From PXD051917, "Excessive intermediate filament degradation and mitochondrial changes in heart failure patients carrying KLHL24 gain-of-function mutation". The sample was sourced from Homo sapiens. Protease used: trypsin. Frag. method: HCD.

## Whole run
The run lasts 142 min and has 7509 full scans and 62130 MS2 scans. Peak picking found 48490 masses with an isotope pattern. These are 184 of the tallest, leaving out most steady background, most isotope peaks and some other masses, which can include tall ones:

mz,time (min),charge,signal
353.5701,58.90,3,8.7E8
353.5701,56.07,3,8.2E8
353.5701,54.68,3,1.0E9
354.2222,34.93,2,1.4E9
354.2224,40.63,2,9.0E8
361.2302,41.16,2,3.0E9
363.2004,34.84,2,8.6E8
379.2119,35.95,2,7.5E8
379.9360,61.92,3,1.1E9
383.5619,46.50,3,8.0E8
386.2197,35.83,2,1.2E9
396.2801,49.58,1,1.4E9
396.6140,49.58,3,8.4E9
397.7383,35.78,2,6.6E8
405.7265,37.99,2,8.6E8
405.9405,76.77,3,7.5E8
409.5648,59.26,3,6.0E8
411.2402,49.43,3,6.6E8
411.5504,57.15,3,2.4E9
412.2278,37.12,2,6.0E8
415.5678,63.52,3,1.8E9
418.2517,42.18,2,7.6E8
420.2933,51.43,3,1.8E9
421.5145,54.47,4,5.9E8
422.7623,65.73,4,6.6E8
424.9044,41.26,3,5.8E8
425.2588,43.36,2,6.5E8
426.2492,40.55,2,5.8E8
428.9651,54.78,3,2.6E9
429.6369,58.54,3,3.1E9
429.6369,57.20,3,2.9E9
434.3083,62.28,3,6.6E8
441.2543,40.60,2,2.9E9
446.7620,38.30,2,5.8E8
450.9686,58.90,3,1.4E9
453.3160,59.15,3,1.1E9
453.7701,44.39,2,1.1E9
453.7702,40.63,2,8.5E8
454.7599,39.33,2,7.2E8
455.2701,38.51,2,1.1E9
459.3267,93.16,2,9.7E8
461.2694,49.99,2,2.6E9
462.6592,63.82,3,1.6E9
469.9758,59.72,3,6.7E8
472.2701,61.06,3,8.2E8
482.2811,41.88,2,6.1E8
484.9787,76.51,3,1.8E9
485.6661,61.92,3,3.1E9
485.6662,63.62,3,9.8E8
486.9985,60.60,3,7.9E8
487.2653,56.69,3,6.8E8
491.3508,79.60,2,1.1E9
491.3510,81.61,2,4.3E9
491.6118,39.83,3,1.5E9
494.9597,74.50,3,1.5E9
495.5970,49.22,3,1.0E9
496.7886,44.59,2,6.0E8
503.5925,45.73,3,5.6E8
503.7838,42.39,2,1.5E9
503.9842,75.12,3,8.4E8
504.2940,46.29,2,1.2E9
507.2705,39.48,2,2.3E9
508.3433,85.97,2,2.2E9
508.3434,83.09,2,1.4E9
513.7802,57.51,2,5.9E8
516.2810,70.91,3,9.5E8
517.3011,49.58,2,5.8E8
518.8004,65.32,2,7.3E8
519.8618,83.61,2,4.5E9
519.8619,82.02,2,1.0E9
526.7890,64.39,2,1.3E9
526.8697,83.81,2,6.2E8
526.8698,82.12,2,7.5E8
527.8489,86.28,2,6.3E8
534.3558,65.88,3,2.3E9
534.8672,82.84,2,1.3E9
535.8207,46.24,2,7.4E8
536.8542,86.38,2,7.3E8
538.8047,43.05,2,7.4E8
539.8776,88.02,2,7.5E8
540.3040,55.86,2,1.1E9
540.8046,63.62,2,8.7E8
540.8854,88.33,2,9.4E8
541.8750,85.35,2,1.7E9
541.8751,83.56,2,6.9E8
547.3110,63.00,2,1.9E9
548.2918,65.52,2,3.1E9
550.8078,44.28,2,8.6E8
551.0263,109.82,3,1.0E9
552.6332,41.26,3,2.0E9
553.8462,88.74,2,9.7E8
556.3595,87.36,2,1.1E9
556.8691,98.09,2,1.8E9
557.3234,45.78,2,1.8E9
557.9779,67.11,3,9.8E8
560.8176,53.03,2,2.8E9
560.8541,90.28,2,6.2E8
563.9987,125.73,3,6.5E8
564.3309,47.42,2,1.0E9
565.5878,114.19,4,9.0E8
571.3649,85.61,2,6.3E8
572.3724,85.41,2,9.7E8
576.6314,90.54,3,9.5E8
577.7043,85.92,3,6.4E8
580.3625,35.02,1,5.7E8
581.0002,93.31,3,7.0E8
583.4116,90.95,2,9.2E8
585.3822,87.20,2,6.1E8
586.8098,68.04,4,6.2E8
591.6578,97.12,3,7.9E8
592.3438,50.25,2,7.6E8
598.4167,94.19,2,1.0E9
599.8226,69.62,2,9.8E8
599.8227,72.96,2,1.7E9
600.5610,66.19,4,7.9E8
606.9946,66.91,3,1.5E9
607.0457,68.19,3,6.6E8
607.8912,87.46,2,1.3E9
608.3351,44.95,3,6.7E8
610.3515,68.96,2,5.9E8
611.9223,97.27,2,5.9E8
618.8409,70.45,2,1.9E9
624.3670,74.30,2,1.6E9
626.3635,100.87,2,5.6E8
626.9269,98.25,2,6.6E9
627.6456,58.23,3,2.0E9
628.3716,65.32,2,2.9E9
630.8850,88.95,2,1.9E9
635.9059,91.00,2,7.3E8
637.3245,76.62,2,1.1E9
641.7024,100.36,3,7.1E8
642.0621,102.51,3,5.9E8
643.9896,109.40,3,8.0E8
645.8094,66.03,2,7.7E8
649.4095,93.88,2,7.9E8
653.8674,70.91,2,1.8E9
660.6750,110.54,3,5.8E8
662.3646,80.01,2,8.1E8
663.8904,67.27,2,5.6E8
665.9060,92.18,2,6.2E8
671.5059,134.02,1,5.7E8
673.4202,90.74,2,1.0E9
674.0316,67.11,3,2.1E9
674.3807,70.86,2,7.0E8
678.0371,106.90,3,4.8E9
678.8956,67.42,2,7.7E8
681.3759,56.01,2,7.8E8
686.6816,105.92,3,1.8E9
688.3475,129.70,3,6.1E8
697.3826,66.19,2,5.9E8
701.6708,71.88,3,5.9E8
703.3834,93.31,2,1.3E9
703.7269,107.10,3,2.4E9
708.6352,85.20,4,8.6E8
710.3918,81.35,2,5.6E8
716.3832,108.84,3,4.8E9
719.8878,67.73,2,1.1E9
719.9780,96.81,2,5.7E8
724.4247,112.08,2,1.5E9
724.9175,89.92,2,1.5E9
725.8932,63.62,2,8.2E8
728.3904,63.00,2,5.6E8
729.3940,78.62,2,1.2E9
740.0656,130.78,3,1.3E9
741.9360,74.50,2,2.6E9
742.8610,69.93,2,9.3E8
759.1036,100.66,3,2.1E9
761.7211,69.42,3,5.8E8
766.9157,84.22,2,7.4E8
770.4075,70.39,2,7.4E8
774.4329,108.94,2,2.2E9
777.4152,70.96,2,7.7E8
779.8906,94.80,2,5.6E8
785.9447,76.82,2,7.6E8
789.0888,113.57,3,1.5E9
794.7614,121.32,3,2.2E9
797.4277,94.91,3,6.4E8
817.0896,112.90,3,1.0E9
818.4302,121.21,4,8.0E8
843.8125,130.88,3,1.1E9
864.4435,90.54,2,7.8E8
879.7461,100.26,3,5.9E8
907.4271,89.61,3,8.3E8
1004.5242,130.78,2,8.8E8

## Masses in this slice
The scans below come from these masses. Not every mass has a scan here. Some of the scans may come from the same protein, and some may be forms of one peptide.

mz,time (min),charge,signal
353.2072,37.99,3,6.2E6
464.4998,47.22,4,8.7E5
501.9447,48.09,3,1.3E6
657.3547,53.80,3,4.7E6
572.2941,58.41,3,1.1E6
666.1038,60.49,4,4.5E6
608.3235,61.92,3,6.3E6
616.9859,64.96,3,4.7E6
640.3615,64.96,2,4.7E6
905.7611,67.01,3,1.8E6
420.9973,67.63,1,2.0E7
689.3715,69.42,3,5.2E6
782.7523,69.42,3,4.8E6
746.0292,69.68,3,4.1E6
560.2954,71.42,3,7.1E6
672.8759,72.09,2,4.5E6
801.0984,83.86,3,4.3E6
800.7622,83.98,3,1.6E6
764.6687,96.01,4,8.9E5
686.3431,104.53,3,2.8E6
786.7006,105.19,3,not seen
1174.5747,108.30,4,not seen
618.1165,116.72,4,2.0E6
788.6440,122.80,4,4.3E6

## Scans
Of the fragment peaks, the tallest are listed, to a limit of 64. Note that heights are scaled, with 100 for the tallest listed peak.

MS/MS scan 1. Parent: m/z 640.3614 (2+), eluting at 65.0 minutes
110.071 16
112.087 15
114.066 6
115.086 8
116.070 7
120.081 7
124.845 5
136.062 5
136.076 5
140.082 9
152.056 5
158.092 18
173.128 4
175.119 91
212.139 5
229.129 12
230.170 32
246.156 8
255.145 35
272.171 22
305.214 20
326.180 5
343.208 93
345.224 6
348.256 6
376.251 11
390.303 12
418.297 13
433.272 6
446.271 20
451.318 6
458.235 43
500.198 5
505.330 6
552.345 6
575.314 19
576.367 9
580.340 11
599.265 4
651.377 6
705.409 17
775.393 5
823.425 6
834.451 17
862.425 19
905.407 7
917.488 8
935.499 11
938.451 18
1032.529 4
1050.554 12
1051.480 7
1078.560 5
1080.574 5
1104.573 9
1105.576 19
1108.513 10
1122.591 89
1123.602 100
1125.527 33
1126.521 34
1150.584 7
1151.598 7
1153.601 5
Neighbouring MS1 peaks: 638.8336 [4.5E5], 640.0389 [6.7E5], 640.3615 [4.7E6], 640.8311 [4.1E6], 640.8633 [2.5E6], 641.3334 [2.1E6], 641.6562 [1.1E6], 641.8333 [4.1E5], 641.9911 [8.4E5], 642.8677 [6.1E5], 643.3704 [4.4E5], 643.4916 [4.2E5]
Proposed sequence: [+304.2071]-ISAEETVAR, 99%
From: Proline-rich protein 36 (PRR36, Q9H6K5)
Fragment ions: 175.119: y1 | 246.156: y2 | 345.224: y3 | 446.271: y4 | 575.314: y5 | 775.393: y7 | 862.425: y8 | 418.297: b1 | 505.330: b2 | 576.367: b3 | 705.409: b4 | 834.451: b5 | 935.499: b6 | 158.092: y1-NH3 | 229.129: y2-NH3 | 917.488: b6-H2O | 390.303: a1 | 112.087: immonium R-NH3 | 305.214: whole tag

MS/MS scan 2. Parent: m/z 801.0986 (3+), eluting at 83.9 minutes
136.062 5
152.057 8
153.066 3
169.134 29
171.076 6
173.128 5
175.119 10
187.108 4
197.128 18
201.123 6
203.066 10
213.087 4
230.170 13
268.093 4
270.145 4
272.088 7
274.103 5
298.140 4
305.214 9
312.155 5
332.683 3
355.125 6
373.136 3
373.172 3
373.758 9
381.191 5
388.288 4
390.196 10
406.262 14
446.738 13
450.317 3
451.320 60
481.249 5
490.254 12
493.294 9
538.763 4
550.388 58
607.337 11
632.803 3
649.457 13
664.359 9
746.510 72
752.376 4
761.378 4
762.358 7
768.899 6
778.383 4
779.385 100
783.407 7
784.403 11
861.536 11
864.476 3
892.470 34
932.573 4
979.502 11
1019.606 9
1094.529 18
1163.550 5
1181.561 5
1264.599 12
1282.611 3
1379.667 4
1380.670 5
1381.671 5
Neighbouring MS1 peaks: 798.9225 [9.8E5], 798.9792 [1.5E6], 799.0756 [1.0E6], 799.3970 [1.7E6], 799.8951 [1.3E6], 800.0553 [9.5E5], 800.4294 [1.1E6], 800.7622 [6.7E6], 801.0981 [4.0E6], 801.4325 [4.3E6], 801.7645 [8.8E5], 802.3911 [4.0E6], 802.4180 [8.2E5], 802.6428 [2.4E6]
Proposed sequence: [+304.2071]-TSNGDLSDSTVSADPVVK[+304.2071] isolated at M+1, 99%
From: WASH complex subunit 4 (WASHC4, Q2M389)
Fragment ions: 451.320: y1 | 550.388: y2 | 649.457: y3 | 746.510: y4 | 373.758: y4++ | 861.536: y5 | 932.573: y6 | 1019.606: y7 | 406.262: b1 | 493.294: b2 | 607.337: b3 | 664.359: b4 | 779.385: b5 | 892.470: b6 | 979.502: b7 | 1094.529: b8 | 1181.561: b9 | 1282.611: b10 | 1381.671: b11 | 761.378: b5-H2O | 762.358: b5-NH3 | 1163.550: b9-H2O | 1264.599: b10-H2O | 864.476: a6 | 169.134: int(PV-CO) | 173.128: int(LS-CO) | 187.108: int(VS) | 197.128: int(PV) | 201.123: int(LS) | 203.066: int(SD) | 213.087: int(DP) | 274.103: int(SAD) | 312.155: int(DPV) | 373.172: int(GDLS) | 305.214: whole tag

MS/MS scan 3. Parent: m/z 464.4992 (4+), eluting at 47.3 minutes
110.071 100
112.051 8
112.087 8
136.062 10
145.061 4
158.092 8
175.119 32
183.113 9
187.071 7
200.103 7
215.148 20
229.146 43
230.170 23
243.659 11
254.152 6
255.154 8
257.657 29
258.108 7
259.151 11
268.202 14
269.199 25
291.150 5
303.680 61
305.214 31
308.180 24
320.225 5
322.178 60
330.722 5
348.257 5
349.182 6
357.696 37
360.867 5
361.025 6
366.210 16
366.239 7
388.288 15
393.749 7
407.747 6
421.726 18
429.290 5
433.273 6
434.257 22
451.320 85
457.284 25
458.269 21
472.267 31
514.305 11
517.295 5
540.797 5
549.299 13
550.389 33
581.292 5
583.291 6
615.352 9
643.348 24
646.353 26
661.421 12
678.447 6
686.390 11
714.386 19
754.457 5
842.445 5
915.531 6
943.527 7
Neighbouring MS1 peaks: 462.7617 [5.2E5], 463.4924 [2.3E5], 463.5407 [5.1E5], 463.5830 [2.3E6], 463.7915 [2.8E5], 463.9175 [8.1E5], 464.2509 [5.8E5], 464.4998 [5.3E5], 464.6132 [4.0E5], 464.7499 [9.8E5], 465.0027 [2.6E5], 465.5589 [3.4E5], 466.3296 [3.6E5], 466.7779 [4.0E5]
Proposed sequence: [+304.2071]-RGAPGAEHEPSLSSR, 99%
From: BLOC-1-related complex subunit 6 (BORCS6, Q96GS4)
Fragment ions: 175.119: y1 | 349.182: y3 | 549.299: y5 | 646.353: y6 | 407.747: b6++ | 943.527: b7 | 472.267: b7++ | 540.797: b8++ | 360.867: b8+++ | 158.092: y1-NH3 | 915.531: a7 | 258.108: int(GAE) | 110.071: immonium H | 112.087: immonium R-NH3 | 305.214: whole tag

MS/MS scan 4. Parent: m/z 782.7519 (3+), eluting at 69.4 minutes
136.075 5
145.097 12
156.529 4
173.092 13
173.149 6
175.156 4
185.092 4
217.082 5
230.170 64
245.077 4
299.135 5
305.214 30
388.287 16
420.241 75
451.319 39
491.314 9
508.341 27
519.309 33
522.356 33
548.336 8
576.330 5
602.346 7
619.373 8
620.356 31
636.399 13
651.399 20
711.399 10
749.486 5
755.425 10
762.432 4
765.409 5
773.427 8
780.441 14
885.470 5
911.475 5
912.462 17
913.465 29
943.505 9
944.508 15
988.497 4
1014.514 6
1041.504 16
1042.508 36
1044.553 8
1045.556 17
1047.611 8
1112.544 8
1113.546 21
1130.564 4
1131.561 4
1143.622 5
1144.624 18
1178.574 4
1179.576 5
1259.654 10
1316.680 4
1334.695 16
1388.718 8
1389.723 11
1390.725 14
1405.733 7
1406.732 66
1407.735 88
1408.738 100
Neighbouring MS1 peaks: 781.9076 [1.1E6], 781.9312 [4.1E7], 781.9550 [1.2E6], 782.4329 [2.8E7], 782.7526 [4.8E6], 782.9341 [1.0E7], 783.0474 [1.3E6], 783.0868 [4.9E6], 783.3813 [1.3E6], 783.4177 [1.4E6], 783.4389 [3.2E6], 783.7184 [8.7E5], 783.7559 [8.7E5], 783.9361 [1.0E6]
Proposed sequence: [+304.2071]-ADLEAQRDVTYEEAK[+304.2071], 85%
From: Ras-related protein Rab-14 (RAB14, P61106)
Fragment ions: 451.319: y1 | 522.356: y2 | 651.399: y3 | 780.441: y4 | 943.505: y5 | 1044.553: y6 | 1143.622: y7 | 762.432: y4-H2O | 136.075: immonium Y | 305.214: whole tag

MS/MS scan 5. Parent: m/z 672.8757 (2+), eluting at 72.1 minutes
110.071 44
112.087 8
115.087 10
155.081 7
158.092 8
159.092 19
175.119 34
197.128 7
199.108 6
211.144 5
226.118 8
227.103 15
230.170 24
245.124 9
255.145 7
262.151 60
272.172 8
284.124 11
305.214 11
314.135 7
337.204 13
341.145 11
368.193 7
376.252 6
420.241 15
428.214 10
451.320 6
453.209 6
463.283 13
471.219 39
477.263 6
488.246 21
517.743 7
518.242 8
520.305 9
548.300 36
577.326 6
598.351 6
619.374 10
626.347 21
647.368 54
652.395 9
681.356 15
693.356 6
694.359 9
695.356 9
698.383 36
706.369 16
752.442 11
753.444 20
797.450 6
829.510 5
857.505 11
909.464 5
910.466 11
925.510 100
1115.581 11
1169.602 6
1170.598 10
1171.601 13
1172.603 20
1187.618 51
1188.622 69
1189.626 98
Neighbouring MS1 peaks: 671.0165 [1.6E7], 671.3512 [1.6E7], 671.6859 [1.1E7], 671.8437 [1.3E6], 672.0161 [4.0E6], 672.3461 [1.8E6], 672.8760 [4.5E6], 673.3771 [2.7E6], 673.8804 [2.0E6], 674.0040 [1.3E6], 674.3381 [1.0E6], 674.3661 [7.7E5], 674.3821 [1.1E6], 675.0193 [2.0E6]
Proposed sequence: [+304.2071]-DGAVPLPESR, 99%
From: BTB/POZ domain-containing adapter for CUL3-mediated RhoA degradation protein 3 (KCTD10, Q9H3F6)
Fragment ions: 175.119: y1 | 262.151: y2 | 488.246: y4 | 698.383: y6 | 797.450: y7 | 925.510: y9 | 420.241: b1 | 477.263: b2 | 548.300: b3 | 647.368: b4 | 857.505: b6 | 158.092: y1-NH3 | 245.124: y2-NH3 | 471.219: y4-NH3 | 681.356: y6-NH3 | 520.305: a3 | 619.374: a4 | 829.510: a6 | 314.135: int(PES) | 112.087: immonium R-NH3 | 305.214: whole tag

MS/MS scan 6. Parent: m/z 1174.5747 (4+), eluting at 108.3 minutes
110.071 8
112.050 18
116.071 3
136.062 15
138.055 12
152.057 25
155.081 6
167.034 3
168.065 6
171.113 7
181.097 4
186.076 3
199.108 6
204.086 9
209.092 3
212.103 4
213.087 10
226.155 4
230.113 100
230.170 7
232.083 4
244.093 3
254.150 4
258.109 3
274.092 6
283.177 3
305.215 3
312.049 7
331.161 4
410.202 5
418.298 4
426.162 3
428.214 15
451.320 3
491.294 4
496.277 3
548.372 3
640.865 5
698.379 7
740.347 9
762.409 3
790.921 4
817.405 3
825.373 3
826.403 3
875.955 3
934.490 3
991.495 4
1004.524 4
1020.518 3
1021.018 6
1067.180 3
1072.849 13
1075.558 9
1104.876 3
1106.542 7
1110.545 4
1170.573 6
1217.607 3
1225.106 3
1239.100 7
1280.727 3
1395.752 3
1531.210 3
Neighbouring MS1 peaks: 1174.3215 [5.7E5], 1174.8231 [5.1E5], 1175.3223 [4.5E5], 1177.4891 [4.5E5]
Proposed sequence: [+304.2071]-WQNK[+304.2071]DDQGSTVGN[+0.9840]GDQHPLGLDEDLLGPGVAEGEGAPTPN isolated at M+1, 90%
From: Phosphatidylserine synthase 2 (PTDSS2, Q9BVG9)
Fragment ions: 230.113: y2 | 331.161: y3 | 428.214: y4 | 491.294: b1 | 1280.727: b5 | 640.865: b5++ | 1395.752: b6 | 698.379: b6++ | 762.409: b7++ | 790.921: b8++ | 934.490: b11++ | 1020.518: b13++ | 1106.542: b15++ | 1170.573: b16++ | 1239.100: b17++ | 826.403: b17+++ | 991.495: b22+++ | 1072.849: b24+++ | 1110.545: b25+++ | 212.103: y2-H2O | 213.087: y2-NH3 | 410.202: y4-H2O | 875.955: b10-H2O++ | 155.081: int(GP) | 171.113: int(LG) | 181.097: int(PT-H2O) | 199.108: int(PT) | 244.093: int(DQ) | 254.150: int(PGV) | 258.109: int(AEG) | 496.277: int(PLGLD) | 110.071: immonium H | 305.215: whole tag | 1021.018: b13++ isotope

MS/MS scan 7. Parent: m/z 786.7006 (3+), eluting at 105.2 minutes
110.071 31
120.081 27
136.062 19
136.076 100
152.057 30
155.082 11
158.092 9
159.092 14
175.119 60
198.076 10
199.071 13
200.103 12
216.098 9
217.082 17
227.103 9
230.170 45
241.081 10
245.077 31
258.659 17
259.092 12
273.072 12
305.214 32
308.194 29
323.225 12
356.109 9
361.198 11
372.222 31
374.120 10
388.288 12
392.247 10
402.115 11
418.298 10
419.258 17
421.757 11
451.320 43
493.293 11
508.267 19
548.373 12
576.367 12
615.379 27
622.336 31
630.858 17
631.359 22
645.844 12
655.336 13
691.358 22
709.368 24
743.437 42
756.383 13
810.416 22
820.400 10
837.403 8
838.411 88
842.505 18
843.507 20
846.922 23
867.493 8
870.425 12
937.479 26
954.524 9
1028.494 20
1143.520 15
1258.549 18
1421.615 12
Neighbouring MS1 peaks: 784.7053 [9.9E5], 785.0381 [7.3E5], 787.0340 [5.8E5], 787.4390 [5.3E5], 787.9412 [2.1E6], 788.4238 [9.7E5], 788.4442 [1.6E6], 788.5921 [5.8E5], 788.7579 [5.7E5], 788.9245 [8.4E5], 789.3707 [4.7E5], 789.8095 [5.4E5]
Proposed sequence: [+304.2071]-STESEVYDDGTNTFFWR, 99%
From: Phosphatidylserine synthase 2 (PTDSS2, Q9BVG9)
Fragment ions: 175.119: y1 | 361.198: y2 | 508.267: y3 | 655.336: y4 | 756.383: y5 | 870.425: y6 | 1028.494: y8 | 1143.520: y9 | 1258.549: y10 | 1421.615: y11 | 392.247: b1 | 493.293: b2 | 622.336: b3 | 709.368: b4 | 838.411: b5 | 937.479: b6 | 158.092: y1-NH3 | 691.358: b4-H2O | 820.400: b5-H2O | 810.416: a5 | 199.071: int(ES-H2O) | 216.098: int(TN) | 217.082: int(ES) | 120.081: immonium F | 136.076: immonium Y | 159.092: immonium W | 305.214: whole tag

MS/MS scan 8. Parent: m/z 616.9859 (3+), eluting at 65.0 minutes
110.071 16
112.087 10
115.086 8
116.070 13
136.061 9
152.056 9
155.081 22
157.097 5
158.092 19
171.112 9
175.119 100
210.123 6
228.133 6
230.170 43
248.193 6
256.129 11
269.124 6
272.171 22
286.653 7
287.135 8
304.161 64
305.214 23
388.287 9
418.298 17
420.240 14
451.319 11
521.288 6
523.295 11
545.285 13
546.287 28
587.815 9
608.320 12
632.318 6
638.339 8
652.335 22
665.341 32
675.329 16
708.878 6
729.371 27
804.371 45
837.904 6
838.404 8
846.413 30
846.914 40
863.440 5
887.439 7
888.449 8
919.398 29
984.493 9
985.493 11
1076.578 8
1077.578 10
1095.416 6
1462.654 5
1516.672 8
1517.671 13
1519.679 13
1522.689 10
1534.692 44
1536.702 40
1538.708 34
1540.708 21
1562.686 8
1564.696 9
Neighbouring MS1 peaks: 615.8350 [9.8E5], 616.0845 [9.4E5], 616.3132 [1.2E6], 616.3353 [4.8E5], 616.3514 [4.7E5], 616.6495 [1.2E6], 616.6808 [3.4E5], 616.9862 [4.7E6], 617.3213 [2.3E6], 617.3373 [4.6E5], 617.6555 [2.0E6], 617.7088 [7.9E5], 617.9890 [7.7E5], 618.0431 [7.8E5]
Proposed sequence: [+304.2071]-DTSGPTPGTPSPAMAR isolated at M+2, 99%
From: Proline-rich protein 36 (PRR36, Q9H6K5)
Fragment ions: 175.119: y1 | 545.285: y5 | 632.318: y6 | 729.371: y7 | 887.439: y9 | 984.493: y10 | 420.240: b1 | 521.288: b2 | 608.320: b3 | 665.341: b4 | 863.440: b6 | 158.092: y1-NH3 | 256.129: int(GPT) | 112.087: immonium R-NH3 | 305.214: whole tag | 546.287: y5 isotope | 888.449: y9 isotope | 985.493: y10 isotope

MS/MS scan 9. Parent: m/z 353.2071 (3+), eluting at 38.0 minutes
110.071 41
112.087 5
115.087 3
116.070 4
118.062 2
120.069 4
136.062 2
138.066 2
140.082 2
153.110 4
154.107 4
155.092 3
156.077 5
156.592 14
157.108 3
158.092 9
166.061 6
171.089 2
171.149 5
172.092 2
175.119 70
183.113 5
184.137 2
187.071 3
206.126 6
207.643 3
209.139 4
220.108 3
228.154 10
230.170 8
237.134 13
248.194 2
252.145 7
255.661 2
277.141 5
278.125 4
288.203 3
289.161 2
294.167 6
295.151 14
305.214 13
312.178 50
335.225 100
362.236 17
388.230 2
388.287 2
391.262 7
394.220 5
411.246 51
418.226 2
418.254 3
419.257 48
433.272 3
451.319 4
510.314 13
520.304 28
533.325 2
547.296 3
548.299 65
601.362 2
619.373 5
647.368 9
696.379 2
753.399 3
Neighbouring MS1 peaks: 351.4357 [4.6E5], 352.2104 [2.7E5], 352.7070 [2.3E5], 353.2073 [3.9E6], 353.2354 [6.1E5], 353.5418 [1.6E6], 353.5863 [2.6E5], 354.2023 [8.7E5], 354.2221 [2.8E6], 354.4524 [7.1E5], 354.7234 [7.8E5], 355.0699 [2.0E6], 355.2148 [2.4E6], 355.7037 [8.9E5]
Proposed sequence: [+304.2071]-GGEVVHR, 99%
From: Protein phosphatase PTC7 homolog (PPTC7, Q8NI37)
Fragment ions: 175.119: y1 | 312.178: y2 | 156.592: y2++ | 411.246: y3 | 206.126: y3++ | 510.314: y4 | 255.661: y4++ | 696.379: y6 | 362.236: b1 | 419.257: b2 | 548.299: b3 | 647.368: b4 | 157.108: y1-H2O | 158.092: y1-NH3 | 294.167: y2-H2O | 295.151: y2-NH3 | 394.220: y3-NH3 | 391.262: a2 | 520.304: a3 | 619.373: a4 | 187.071: int(GE) | 209.139: int(VH-CO) | 237.134: int(VH) | 110.071: immonium H | 112.087: immonium R-NH3 | 305.214: whole tag

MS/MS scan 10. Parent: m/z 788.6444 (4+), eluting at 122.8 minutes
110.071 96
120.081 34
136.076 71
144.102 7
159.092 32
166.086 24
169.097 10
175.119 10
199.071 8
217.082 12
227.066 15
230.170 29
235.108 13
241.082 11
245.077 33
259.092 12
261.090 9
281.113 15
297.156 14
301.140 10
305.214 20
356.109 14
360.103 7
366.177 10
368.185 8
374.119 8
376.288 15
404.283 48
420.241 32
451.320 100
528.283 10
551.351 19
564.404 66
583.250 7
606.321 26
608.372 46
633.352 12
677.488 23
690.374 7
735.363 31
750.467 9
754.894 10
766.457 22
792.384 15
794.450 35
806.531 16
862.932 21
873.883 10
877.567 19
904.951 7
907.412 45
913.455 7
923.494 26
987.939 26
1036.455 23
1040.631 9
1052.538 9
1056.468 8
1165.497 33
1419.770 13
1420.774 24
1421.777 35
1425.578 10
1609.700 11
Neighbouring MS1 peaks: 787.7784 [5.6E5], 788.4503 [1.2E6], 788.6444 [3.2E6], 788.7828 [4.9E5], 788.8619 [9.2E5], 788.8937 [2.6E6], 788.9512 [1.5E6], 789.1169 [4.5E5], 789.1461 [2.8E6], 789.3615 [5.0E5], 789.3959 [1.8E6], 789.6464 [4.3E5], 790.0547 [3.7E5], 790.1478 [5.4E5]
Proposed sequence: [+304.2071]-DWEGDEEMELAHVEHYAELLK[+304.2071], 99%
From: Isoform 2 of Alanyl-tRNA editing protein Aarsd1 (AARSD1, Q9BTE6-2) (or a close relative)
Fragment ions: 451.320: y1 | 564.404: y2 | 677.488: y3 | 806.531: y4 | 877.567: y5 | 1040.631: y6 | 420.241: b1 | 606.321: b2 | 735.363: b3 | 792.384: b4 | 907.412: b5 | 1036.455: b6 | 1165.497: b7 | 1425.578: b9 | 1609.700: b11 | 873.883: b12++ | 987.939: b14++ | 1056.468: b15++ | 217.082: int(DE-CO) | 227.066: int(DE-H2O) | 235.108: int(YA) | 241.082: int(EE-H2O) | 245.077: int(DE) | 259.092: int(EE) | 261.090: int(EM) | 356.109: int(DEE-H2O) | 366.177: int(HVE) | 374.119: int(DEE) | 110.071: immonium H | 136.076: immonium Y | 159.092: immonium W | 305.214: whole tag

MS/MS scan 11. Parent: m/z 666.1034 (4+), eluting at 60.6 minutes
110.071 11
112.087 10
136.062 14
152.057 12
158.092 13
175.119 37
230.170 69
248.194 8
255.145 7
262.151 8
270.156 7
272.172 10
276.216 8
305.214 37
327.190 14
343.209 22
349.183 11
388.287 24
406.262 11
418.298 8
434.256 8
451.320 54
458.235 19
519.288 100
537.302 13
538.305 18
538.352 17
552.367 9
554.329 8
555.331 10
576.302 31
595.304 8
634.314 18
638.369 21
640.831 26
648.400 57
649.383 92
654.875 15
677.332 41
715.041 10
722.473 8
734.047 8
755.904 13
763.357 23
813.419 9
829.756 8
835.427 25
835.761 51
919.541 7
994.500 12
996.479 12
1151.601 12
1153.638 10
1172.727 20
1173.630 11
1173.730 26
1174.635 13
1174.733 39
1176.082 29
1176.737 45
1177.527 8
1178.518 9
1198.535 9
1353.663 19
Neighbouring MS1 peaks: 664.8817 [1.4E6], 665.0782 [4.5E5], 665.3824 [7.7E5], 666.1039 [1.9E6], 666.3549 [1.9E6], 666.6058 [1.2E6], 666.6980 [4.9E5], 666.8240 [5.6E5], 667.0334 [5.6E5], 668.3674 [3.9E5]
Proposed sequence: [+304.2071]-RSQTSTADSDLK[+304.2071]EDGISSR, 99%
From: MAP/microtubule affinity-regulating kinase 3 (MARK3, P27448)
Fragment ions: 175.119: y1 | 262.151: y2 | 349.183: y3 | 519.288: y5 | 634.314: y6 | 763.357: y7 | 654.875: y9++ | 755.904: y11++ | 813.419: y12++ | 1151.601: b8 | 576.302: b8++ | 1353.663: b10 | 677.332: b10++ | 715.041: b14+++ | 734.047: b15+++ | 158.092: y1-NH3 | 112.087: immonium R-NH3 | 305.214: whole tag

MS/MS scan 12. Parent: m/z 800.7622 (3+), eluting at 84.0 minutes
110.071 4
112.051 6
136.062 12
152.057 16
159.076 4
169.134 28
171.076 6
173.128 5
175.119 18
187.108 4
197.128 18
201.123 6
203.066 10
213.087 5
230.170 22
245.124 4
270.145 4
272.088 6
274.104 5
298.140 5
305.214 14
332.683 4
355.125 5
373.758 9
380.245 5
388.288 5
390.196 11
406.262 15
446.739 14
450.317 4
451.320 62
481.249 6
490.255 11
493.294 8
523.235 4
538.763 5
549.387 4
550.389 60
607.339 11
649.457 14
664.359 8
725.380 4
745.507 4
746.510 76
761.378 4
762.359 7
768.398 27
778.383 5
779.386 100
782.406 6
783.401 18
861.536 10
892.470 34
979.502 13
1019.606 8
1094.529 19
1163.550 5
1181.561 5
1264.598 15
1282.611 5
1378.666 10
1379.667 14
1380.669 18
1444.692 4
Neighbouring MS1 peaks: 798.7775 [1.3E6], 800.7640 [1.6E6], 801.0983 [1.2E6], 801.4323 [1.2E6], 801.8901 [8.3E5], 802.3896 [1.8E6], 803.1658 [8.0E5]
Proposed sequence: [+304.2071]-TSNGDLSDSTVSADPVVK[+304.2071], 99%
From: WASH complex subunit 4 (WASHC4, Q2M389)
Fragment ions: 451.320: y1 | 550.389: y2 | 649.457: y3 | 746.510: y4 | 373.758: y4++ | 861.536: y5 | 1019.606: y7 | 406.262: b1 | 493.294: b2 | 607.339: b3 | 664.359: b4 | 779.386: b5 | 892.470: b6 | 979.502: b7 | 1094.529: b8 | 1181.561: b9 | 1282.611: b10 | 761.378: b5-H2O | 762.359: b5-NH3 | 1163.550: b9-H2O | 1264.598: b10-H2O | 159.076: int(SA) | 169.134: int(PV-CO) | 173.128: int(LS-CO) | 187.108: int(VS) | 197.128: int(PV) | 201.123: int(LS) | 203.066: int(SD) | 213.087: int(DP) | 274.104: int(SAD) | 305.214: whole tag

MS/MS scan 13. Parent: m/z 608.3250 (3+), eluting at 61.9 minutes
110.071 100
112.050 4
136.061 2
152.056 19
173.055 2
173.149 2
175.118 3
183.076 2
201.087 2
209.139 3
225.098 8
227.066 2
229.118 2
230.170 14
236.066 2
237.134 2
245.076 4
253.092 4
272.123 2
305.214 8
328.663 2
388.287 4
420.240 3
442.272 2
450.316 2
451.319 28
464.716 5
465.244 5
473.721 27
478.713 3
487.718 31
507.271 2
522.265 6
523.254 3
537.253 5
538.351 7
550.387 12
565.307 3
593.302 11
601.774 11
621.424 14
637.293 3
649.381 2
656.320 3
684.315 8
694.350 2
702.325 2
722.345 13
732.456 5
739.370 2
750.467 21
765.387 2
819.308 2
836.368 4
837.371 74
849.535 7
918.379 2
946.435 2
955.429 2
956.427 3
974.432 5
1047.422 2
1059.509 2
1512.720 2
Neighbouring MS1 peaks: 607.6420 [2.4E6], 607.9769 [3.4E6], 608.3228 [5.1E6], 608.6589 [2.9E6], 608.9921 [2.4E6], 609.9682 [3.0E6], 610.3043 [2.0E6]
Proposed sequence: [+304.2071]-C[+57.0215]GAEDHVEAVK[+304.2071], 99%
From: Isoform 2 of Alanyl-tRNA editing protein Aarsd1 (AARSD1, Q9BTE6-2) (or a close relative)
Fragment ions: 451.319: y1 | 550.387: y2 | 621.424: y3 | 750.467: y4 | 849.535: y5 | 465.244: b1 | 522.265: b2 | 593.302: b3 | 722.345: b4 | 837.371: b5 | 974.432: b6 | 487.718: b6++ | 537.253: b7++ | 601.774: b8++ | 637.293: b9++ | 732.456: y4-H2O | 956.427: b6-H2O | 478.713: b6-H2O++ | 565.307: a3 | 694.350: a4 | 946.435: a6 | 183.076: int(AE-H2O) | 201.087: int(AE) | 209.139: int(HV-CO) | 225.098: int(DH-CO) | 227.066: int(ED-H2O) | 229.118: int(VE) | 237.134: int(HV) | 245.076: int(ED) | 253.092: int(DH) | 110.071: immonium H | 305.214: whole tag

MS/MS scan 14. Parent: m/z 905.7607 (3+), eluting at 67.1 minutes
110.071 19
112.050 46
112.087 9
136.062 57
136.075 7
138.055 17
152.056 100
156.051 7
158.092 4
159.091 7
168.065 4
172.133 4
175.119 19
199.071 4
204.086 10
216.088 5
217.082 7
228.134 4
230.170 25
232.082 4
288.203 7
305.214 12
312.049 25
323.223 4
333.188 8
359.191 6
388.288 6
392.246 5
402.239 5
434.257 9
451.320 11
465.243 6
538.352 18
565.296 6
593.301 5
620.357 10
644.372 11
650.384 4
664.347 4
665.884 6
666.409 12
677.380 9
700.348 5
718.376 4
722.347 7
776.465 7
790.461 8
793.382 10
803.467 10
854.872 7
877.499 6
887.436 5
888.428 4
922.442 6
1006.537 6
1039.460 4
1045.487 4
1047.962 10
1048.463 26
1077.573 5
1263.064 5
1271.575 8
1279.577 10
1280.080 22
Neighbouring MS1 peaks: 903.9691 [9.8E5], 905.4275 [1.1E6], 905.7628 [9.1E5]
Proposed sequence: [+304.2071]-SLDGLSEAC[+57.0215]GGAGSSGSAESGAGGGRR isolated at M+1, 90%
From: BLOC-1-related complex subunit 6 (BORCS6, Q96GS4)
Fragment ions: 175.119: y1 | 359.191: y8++ | 854.872: y20++ | 1047.962: y24++ | 392.246: b1 | 620.357: b3 | 677.380: b4 | 790.461: b5 | 877.499: b6 | 1006.537: b7 | 1077.573: b8 | 158.092: y1-NH3 | 700.348: y8-NH3 | 112.087: immonium R-NH3 | 305.214: whole tag | 1048.463: y24++ isotope

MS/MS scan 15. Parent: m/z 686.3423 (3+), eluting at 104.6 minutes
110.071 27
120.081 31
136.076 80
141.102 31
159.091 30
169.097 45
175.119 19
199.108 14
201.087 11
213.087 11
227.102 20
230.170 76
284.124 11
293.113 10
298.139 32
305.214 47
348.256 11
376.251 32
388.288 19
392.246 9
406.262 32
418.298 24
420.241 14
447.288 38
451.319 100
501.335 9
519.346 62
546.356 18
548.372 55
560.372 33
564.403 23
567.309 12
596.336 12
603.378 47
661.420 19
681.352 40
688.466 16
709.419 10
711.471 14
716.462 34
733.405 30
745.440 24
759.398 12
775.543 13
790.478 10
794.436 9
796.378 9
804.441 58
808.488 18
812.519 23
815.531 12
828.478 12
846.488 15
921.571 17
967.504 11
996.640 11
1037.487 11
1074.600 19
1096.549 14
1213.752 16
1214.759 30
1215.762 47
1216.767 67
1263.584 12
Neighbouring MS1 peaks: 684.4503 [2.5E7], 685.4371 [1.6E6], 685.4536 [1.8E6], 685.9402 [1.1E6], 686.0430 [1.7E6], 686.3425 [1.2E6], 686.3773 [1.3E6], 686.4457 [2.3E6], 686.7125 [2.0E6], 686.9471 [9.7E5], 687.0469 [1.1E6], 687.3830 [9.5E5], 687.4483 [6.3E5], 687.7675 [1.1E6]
Proposed sequence: [+304.2071]-DFNLPEYDLNVEER, 90%
From: Erbin (ERBIN, Q96RT1)
Fragment ions: 175.119: y1 | 759.398: y6 | 1037.487: y8 | 1263.584: y10 | 420.241: b1 | 567.309: b2 | 681.352: b3 | 794.436: b4 | 392.246: a1 | 120.081: immonium F | 136.076: immonium Y | 305.214: whole tag

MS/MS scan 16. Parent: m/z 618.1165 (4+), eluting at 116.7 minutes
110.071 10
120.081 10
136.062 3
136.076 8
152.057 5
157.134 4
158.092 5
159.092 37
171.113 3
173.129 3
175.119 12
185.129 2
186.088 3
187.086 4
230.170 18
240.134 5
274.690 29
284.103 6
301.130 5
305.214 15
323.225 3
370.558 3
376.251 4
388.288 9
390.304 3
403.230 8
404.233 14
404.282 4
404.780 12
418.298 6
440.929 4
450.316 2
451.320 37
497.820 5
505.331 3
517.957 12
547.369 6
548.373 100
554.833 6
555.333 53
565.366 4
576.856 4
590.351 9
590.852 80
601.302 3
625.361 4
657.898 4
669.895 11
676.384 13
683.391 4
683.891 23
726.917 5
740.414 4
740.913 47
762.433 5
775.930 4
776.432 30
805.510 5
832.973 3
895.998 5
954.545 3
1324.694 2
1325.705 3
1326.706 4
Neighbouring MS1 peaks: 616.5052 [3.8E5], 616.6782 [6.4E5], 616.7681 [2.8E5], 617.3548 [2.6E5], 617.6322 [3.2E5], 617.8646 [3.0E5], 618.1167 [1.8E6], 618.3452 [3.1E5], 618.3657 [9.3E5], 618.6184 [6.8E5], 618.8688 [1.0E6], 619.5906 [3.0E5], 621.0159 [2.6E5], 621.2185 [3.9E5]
Proposed sequence: [+304.2071]-AK[+304.2071]WDAWNALGSLPK[+304.2071], 99%
From: Enoyl-CoA delta isomerase 2 (ECI2, O75521)
Fragment ions: 451.320: y1 | 548.373: y2 | 274.690: y2++ | 805.510: y5 | 376.251: b1 | 404.780: b2++ | 497.820: b3++ | 555.333: b4++ | 590.852: b5++ | 683.891: b6++ | 740.913: b7++ | 776.432: b8++ | 832.973: b9++ | 895.998: b11-H2O++ | 157.134: int(AL-CO) | 158.092: int(NA-CO) | 171.113: int(LG) | 185.129: int(AL) | 186.088: int(NA) | 301.130: int(WN) | 159.092: immonium W | 305.214: whole tag

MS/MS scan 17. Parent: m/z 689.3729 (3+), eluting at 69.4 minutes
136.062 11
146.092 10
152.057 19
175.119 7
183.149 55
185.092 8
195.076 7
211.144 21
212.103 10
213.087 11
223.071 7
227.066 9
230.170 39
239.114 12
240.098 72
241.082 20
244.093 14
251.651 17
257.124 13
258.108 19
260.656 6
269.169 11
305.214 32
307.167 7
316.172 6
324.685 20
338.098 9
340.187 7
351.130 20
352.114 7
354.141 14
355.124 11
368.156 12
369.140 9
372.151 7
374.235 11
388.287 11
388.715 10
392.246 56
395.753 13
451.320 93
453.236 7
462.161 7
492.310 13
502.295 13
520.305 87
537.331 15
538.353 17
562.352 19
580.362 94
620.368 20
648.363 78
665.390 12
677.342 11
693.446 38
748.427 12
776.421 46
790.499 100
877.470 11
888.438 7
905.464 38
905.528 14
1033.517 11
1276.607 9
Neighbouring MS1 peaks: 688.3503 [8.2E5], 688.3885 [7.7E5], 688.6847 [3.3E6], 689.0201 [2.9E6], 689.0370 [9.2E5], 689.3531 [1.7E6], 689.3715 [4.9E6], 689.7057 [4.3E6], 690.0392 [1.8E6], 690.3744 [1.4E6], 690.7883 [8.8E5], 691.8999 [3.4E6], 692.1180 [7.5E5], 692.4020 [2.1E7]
Proposed sequence: [+304.2071]-SQQQEQQDPLEK[+304.2071], 99%
From: Cytoplasmic polyadenylation element-binding protein 4 (CPEB4, Q17RY0)
Fragment ions: 451.320: y1 | 580.362: y2 | 693.446: y3 | 790.499: y4 | 395.753: y4++ | 905.528: y5 | 392.246: b1 | 520.305: b2 | 648.363: b3 | 776.421: b4 | 905.464: b5 | 1033.517: b6 | 1276.607: b8 | 562.352: y2-H2O | 502.295: b2-H2O | 888.438: b5-NH3 | 492.310: a2 | 620.368: a3 | 748.427: a4 | 877.470: a5 | 183.149: int(PL-CO) | 185.092: int(DP-CO) | 211.144: int(PL) | 213.087: int(DP) | 240.098: int(QE-H2O) | 244.093: int(QD) | 257.124: int(QQ) | 258.108: int(QE) | 340.187: int(PLE) | 372.151: int(QQD) | 305.214: whole tag

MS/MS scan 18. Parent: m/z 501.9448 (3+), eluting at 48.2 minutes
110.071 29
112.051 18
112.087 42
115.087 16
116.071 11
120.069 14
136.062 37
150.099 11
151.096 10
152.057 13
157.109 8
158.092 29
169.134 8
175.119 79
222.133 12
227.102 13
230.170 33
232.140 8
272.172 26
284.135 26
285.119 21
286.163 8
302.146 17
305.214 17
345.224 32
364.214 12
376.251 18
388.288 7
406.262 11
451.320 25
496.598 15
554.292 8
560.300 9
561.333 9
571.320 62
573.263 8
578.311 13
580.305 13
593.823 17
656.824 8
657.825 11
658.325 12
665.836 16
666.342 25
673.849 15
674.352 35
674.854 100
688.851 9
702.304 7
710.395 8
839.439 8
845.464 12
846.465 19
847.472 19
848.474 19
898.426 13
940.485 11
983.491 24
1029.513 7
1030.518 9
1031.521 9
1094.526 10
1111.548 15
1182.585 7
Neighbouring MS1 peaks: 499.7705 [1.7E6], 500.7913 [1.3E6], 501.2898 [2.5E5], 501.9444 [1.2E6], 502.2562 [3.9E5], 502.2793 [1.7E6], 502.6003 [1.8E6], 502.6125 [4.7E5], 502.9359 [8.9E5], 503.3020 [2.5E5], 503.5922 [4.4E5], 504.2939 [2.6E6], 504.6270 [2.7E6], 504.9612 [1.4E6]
Proposed sequence: [+304.2071]-AQGSERPELGR, 99%
From: Ankyrin repeat domain-containing protein 63 (ANKRD63, C9JTQ0)
Fragment ions: 175.119: y1 | 232.140: y2 | 345.224: y3 | 571.320: y5 | 286.163: y5++ | 364.214: y6++ | 376.251: b1 | 561.333: b3 | 580.305: b8++ | 157.109: y1-H2O | 158.092: y1-NH3 | 554.292: y5-NH3 | 710.395: y6-NH3 | 839.439: y7-NH3 | 983.491: y9-NH3 | 1111.548: y10-NH3 | 112.087: immonium R-NH3 | 305.214: whole tag

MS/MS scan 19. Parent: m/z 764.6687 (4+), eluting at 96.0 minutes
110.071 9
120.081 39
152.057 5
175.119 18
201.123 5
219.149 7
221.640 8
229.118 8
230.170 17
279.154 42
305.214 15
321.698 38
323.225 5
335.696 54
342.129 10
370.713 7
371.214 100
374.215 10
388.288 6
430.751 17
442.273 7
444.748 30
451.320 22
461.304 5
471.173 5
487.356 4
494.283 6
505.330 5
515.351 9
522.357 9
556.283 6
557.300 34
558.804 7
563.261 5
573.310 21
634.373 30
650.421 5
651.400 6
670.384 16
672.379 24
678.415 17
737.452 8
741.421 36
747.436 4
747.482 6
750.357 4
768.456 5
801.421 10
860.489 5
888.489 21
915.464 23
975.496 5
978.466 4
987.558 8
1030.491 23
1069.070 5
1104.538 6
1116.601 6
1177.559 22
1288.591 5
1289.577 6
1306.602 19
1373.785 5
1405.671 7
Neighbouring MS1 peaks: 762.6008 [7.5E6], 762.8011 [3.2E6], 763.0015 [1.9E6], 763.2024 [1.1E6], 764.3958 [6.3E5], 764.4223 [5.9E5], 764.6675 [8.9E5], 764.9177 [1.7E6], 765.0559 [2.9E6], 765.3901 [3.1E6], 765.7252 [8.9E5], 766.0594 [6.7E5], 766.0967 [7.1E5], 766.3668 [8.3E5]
Proposed sequence: [+304.2071]-SLEPEDEVEDDPK[+304.2071]VTLEAK[+304.2071], 90%
From: T-box transcription factor TBX2 (TBX2, Q13207)
Fragment ions: 451.320: y1 | 522.357: y2 | 651.400: y3 | 747.482: y8++ | 505.330: b2 | 634.373: b3 | 975.496: b6 | 1104.538: b7 | 305.214: whole tag
Likely interfering peptide: [+304.2071]-HDIAFVEFDNEVQAGAAR (3+, m/z 765.05): 175.119: y1 | 374.215: y4 | 557.300: b2 | 573.310: y6 | 670.384: b3 | 672.379: y7 | 741.421: b4 | 801.421: y8 | 888.489: b5 | 915.464: y9 | 987.558: b6 | 1030.491: y10 | 1116.601: b7 | 1177.559: y11 | 1306.602: y12 | 1405.671: y13

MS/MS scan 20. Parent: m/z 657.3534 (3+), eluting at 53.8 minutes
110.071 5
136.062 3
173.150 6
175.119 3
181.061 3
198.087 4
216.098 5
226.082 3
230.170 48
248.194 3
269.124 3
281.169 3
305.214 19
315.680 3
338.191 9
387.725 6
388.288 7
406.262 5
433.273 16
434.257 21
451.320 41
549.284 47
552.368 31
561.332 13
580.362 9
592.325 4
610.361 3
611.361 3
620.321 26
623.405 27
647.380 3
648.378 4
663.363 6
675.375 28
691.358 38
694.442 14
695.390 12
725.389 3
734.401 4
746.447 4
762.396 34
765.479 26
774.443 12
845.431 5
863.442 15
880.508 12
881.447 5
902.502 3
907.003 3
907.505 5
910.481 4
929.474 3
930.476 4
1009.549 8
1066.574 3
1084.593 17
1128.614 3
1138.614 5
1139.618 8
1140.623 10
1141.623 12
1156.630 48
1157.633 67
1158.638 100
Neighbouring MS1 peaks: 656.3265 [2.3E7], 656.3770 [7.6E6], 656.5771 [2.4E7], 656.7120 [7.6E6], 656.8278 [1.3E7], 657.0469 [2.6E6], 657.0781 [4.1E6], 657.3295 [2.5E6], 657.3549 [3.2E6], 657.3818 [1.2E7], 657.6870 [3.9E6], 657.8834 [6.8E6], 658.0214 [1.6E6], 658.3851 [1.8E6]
Proposed sequence: [+304.2071]-QQNVQSASQDEK[+304.2071], 99%
From: WASH complex subunit 4 (WASHC4, Q2M389)
Fragment ions: 451.320: y1 | 580.362: y2 | 695.390: y3 | 910.481: y5 | 433.273: b1 | 561.332: b2 | 675.375: b3 | 774.443: b4 | 902.502: b5 | 647.380: a3 | 746.447: a4 | 305.214: whole tag

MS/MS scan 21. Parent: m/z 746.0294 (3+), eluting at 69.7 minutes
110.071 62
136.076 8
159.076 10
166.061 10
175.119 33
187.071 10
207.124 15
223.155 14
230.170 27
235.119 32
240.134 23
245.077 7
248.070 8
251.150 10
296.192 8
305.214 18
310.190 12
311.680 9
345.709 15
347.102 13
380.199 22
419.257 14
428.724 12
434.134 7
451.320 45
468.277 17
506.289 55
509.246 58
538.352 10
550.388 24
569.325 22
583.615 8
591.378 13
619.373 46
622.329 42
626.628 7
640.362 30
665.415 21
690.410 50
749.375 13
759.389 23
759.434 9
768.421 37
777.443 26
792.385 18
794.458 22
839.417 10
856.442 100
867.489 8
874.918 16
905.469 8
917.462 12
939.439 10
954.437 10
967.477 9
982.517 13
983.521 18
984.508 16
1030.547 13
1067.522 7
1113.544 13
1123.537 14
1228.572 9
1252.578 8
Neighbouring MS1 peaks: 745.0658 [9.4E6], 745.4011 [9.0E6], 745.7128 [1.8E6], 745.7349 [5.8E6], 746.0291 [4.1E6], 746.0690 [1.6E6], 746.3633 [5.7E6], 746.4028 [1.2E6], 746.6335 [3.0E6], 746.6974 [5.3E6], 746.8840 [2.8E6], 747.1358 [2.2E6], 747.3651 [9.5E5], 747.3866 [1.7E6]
Proposed sequence: [+304.2071]-NSIASC[+57.0215]ADEQPHIGNYR, 99%
From: MAP/microtubule affinity-regulating kinase 3 (MARK3, P27448)
Fragment ions: 175.119: y1 | 509.246: y4 | 622.329: y5 | 759.389: y6 | 380.199: y6++ | 856.442: y7 | 428.724: y7++ | 984.508: y8 | 1113.544: y9 | 1228.572: y10 | 419.257: b1 | 506.289: b2 | 619.373: b3 | 690.410: b4 | 777.443: b5 | 1123.537: b8 | 1252.578: b9 | 839.417: y7-NH3 | 967.477: y8-NH3 | 759.434: b5-H2O | 591.378: a3 | 159.076: int(AS) | 187.071: int(AD) | 207.124: int(PH-CO) | 223.155: int(HI-CO) | 235.119: int(PH) | 245.077: int(DE) | 248.070: int(SC[+57.0215]) | 251.150: int(HI) | 347.102: int(C[+57.0215]AD) | 434.134: int(SC[+57.0215]AD) | 110.071: immonium H | 136.076: immonium Y | 305.214: whole tag

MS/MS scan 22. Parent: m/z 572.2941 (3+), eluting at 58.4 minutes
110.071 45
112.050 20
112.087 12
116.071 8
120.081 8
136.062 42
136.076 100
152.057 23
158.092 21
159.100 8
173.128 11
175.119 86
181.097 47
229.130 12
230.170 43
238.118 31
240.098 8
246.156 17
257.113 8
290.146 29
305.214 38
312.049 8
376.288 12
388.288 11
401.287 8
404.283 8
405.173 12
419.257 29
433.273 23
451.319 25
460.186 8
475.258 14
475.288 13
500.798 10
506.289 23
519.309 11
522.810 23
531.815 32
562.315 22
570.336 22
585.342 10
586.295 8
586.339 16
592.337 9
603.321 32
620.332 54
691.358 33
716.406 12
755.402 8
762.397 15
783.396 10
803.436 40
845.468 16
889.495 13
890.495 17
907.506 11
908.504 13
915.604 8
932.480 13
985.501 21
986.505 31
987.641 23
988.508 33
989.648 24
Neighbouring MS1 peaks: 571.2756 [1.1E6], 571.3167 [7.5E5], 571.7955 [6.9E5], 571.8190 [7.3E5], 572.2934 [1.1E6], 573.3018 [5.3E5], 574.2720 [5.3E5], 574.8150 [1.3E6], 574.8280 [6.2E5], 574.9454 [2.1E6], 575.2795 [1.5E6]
Proposed sequence: [+304.2071]-NSNYESIQQTAR, 99%
From: Protein phosphatase PTC7 homolog (PPTC7, Q8NI37)
Fragment ions: 175.119: y1 | 246.156: y2 | 475.258: y4 | 603.321: y5 | 716.406: y6 | 803.436: y7 | 932.480: y8 | 419.257: b1 | 506.289: b2 | 620.332: b3 | 783.396: b4 | 158.092: y1-NH3 | 229.130: y2-NH3 | 586.295: y5-NH3 | 592.337: a3 | 755.402: a4 | 112.087: immonium R-NH3 | 136.076: immonium Y | 305.214: whole tag

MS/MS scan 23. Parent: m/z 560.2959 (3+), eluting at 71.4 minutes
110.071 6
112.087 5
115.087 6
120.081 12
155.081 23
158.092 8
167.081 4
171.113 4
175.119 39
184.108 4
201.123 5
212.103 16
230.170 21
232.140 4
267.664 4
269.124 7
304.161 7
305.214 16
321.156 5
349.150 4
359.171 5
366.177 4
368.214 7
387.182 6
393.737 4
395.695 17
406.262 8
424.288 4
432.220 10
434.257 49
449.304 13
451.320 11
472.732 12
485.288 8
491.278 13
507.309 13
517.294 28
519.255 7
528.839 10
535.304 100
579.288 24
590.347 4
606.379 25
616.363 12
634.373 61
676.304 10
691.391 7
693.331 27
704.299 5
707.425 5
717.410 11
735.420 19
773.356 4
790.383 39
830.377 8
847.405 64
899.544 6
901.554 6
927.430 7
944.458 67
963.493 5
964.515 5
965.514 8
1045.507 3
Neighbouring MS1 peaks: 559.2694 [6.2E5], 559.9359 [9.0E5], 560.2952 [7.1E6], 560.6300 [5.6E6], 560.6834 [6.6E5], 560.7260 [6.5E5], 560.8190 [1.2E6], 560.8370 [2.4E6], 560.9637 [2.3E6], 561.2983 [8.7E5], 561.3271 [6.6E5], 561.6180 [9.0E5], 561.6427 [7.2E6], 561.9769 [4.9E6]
Proposed sequence: [+304.2071]-ETVTPGPNFQER, 99%
From: Palmdelphin (PALMD, Q9NP74)
Fragment ions: 175.119: y1 | 304.161: y2 | 432.220: y3 | 579.288: y4 | 693.331: y5 | 790.383: y6 | 395.695: y6++ | 847.405: y7 | 944.458: y8 | 472.732: y8++ | 1045.507: y9 | 434.257: b1 | 535.304: b2 | 634.373: b3 | 735.420: b4 | 158.092: y1-NH3 | 676.304: y5-NH3 | 773.356: y6-NH3 | 387.182: y6-NH3++ | 830.377: y7-NH3 | 927.430: y8-NH3 | 517.294: b2-H2O | 616.363: b3-H2O | 717.410: b4-H2O | 406.262: a1 | 507.309: a2 | 606.379: a3 | 707.425: a4 | 155.081: int(PG) | 184.108: int(PN-CO) | 201.123: int(TV) | 212.103: int(PN) | 269.124: int(GPN) | 359.171: int(PNF) | 366.177: int(PGPN) | 112.087: immonium R-NH3 | 120.081: immonium F | 305.214: whole tag

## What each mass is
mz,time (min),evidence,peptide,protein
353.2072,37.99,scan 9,[+304.2071]-GGEVVHR,PPTC7
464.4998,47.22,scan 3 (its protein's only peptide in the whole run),[+304.2071]-RGAPGAEHEPSLSSR,BORCS6 (rests on one peptide)
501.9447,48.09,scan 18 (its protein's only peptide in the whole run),[+304.2071]-AQGSERPELGR,ANKRD63 (rests on one peptide)
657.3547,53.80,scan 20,[+304.2071]-QQNVQSASQDEK[+304.2071],WASHC4
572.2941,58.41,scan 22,[+304.2071]-NSNYESIQQTAR,PPTC7
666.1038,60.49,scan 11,[+304.2071]-RSQTSTADSDLK[+304.2071]EDGISSR,MARK3
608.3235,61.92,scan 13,[+304.2071]-C[+57.0215]GAEDHVEAVK[+304.2071],AARSD1 (or a close relative)
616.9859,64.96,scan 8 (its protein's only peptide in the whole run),[+304.2071]-DTSGPTPGTPSPAMAR isolated at M+2,PRR36 (rests on one peptide)
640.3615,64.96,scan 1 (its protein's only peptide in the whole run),[+304.2071]-ISAEETVAR,PRR36 (rests on one peptide)
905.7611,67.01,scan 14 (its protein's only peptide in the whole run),[+304.2071]-SLDGLSEAC[+57.0215]GGAGSSGSAESGAGGGRR isolated at M+1,BORCS6 (rests on one peptide)
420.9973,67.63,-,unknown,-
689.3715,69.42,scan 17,[+304.2071]-SQQQEQQDPLEK[+304.2071],CPEB4
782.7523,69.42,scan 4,[+304.2071]-ADLEAQRDVTYEEAK[+304.2071],RAB14
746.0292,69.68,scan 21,[+304.2071]-NSIASC[+57.0215]ADEQPHIGNYR,MARK3
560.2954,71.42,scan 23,[+304.2071]-ETVTPGPNFQER,PALMD
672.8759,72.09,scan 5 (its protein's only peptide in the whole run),[+304.2071]-DGAVPLPESR,KCTD10 (rests on one peptide)
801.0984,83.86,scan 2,[+304.2071]-TSNGDLSDSTVSADPVVK[+304.2071] isolated at M+1,WASHC4
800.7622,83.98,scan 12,[+304.2071]-TSNGDLSDSTVSADPVVK[+304.2071],WASHC4
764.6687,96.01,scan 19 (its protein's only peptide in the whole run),[+304.2071]-SLEPEDEVEDDPK[+304.2071]VTLEAK[+304.2071],TBX2 (rests on one peptide)
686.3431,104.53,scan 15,[+304.2071]-DFNLPEYDLNVEER,ERBIN
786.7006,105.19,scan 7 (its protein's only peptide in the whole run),[+304.2071]-STESEVYDDGTNTFFWR,PTDSS2 (rests on one peptide)
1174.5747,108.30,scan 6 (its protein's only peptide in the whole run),[+304.2071]-WQNK[+304.2071]DDQGSTVGN[+0.9840]GDQHPLGLDEDLLGPGVAEGEGAPTPN isolated at M+1,PTDSS2 (rests on one peptide)
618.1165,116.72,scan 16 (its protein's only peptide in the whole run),[+304.2071]-AK[+304.2071]WDAWNALGSLPK[+304.2071],ECI2 (rests on one peptide)
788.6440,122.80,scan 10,[+304.2071]-DWEGDEEMELAHVEHYAELLK[+304.2071],AARSD1 (or a close relative)

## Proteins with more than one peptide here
- Scans 1 and 8: 2 peptides of Proline-rich protein 36 (PRR36, Q9H6K5). These scans cover residues 136-144 and 163-178 of its 1346 residues.
- Scans 2, 12 and 20: 2 peptides of WASH complex subunit 4 (WASHC4, Q2M389). These scans cover residues 1090-1101 and 1156-1173 of its 1173 residues.
- Scans 3 and 14: 2 peptides of BLOC-1-related complex subunit 6 (BORCS6, Q96GS4). These scans cover residues 95-109 and 168-194 of its 357 residues.
- Scans 6 and 7: 2 peptides of Phosphatidylserine synthase 2 (PTDSS2, Q9BVG9). These scans cover residues 46-62 and 448-487 of its 487 residues.
- Scans 9 and 22: 2 peptides of Protein phosphatase PTC7 homolog (PPTC7, Q8NI37). These scans cover residues 166-172 and 243-254 of its 304 residues.
- Scans 10 and 13: 2 peptides of Isoform 2 of Alanyl-tRNA editing protein Aarsd1 (AARSD1, Q9BTE6-2). These scans cover residues 91-111 and 379-389 of its 525 residues. Each could also come from a close relative.
- Scans 11 and 21: 2 peptides of MAP/microtubule affinity-regulating kinase 3 (MARK3, P27448). These scans cover residues 41-57 and 435-453 of its 753 residues.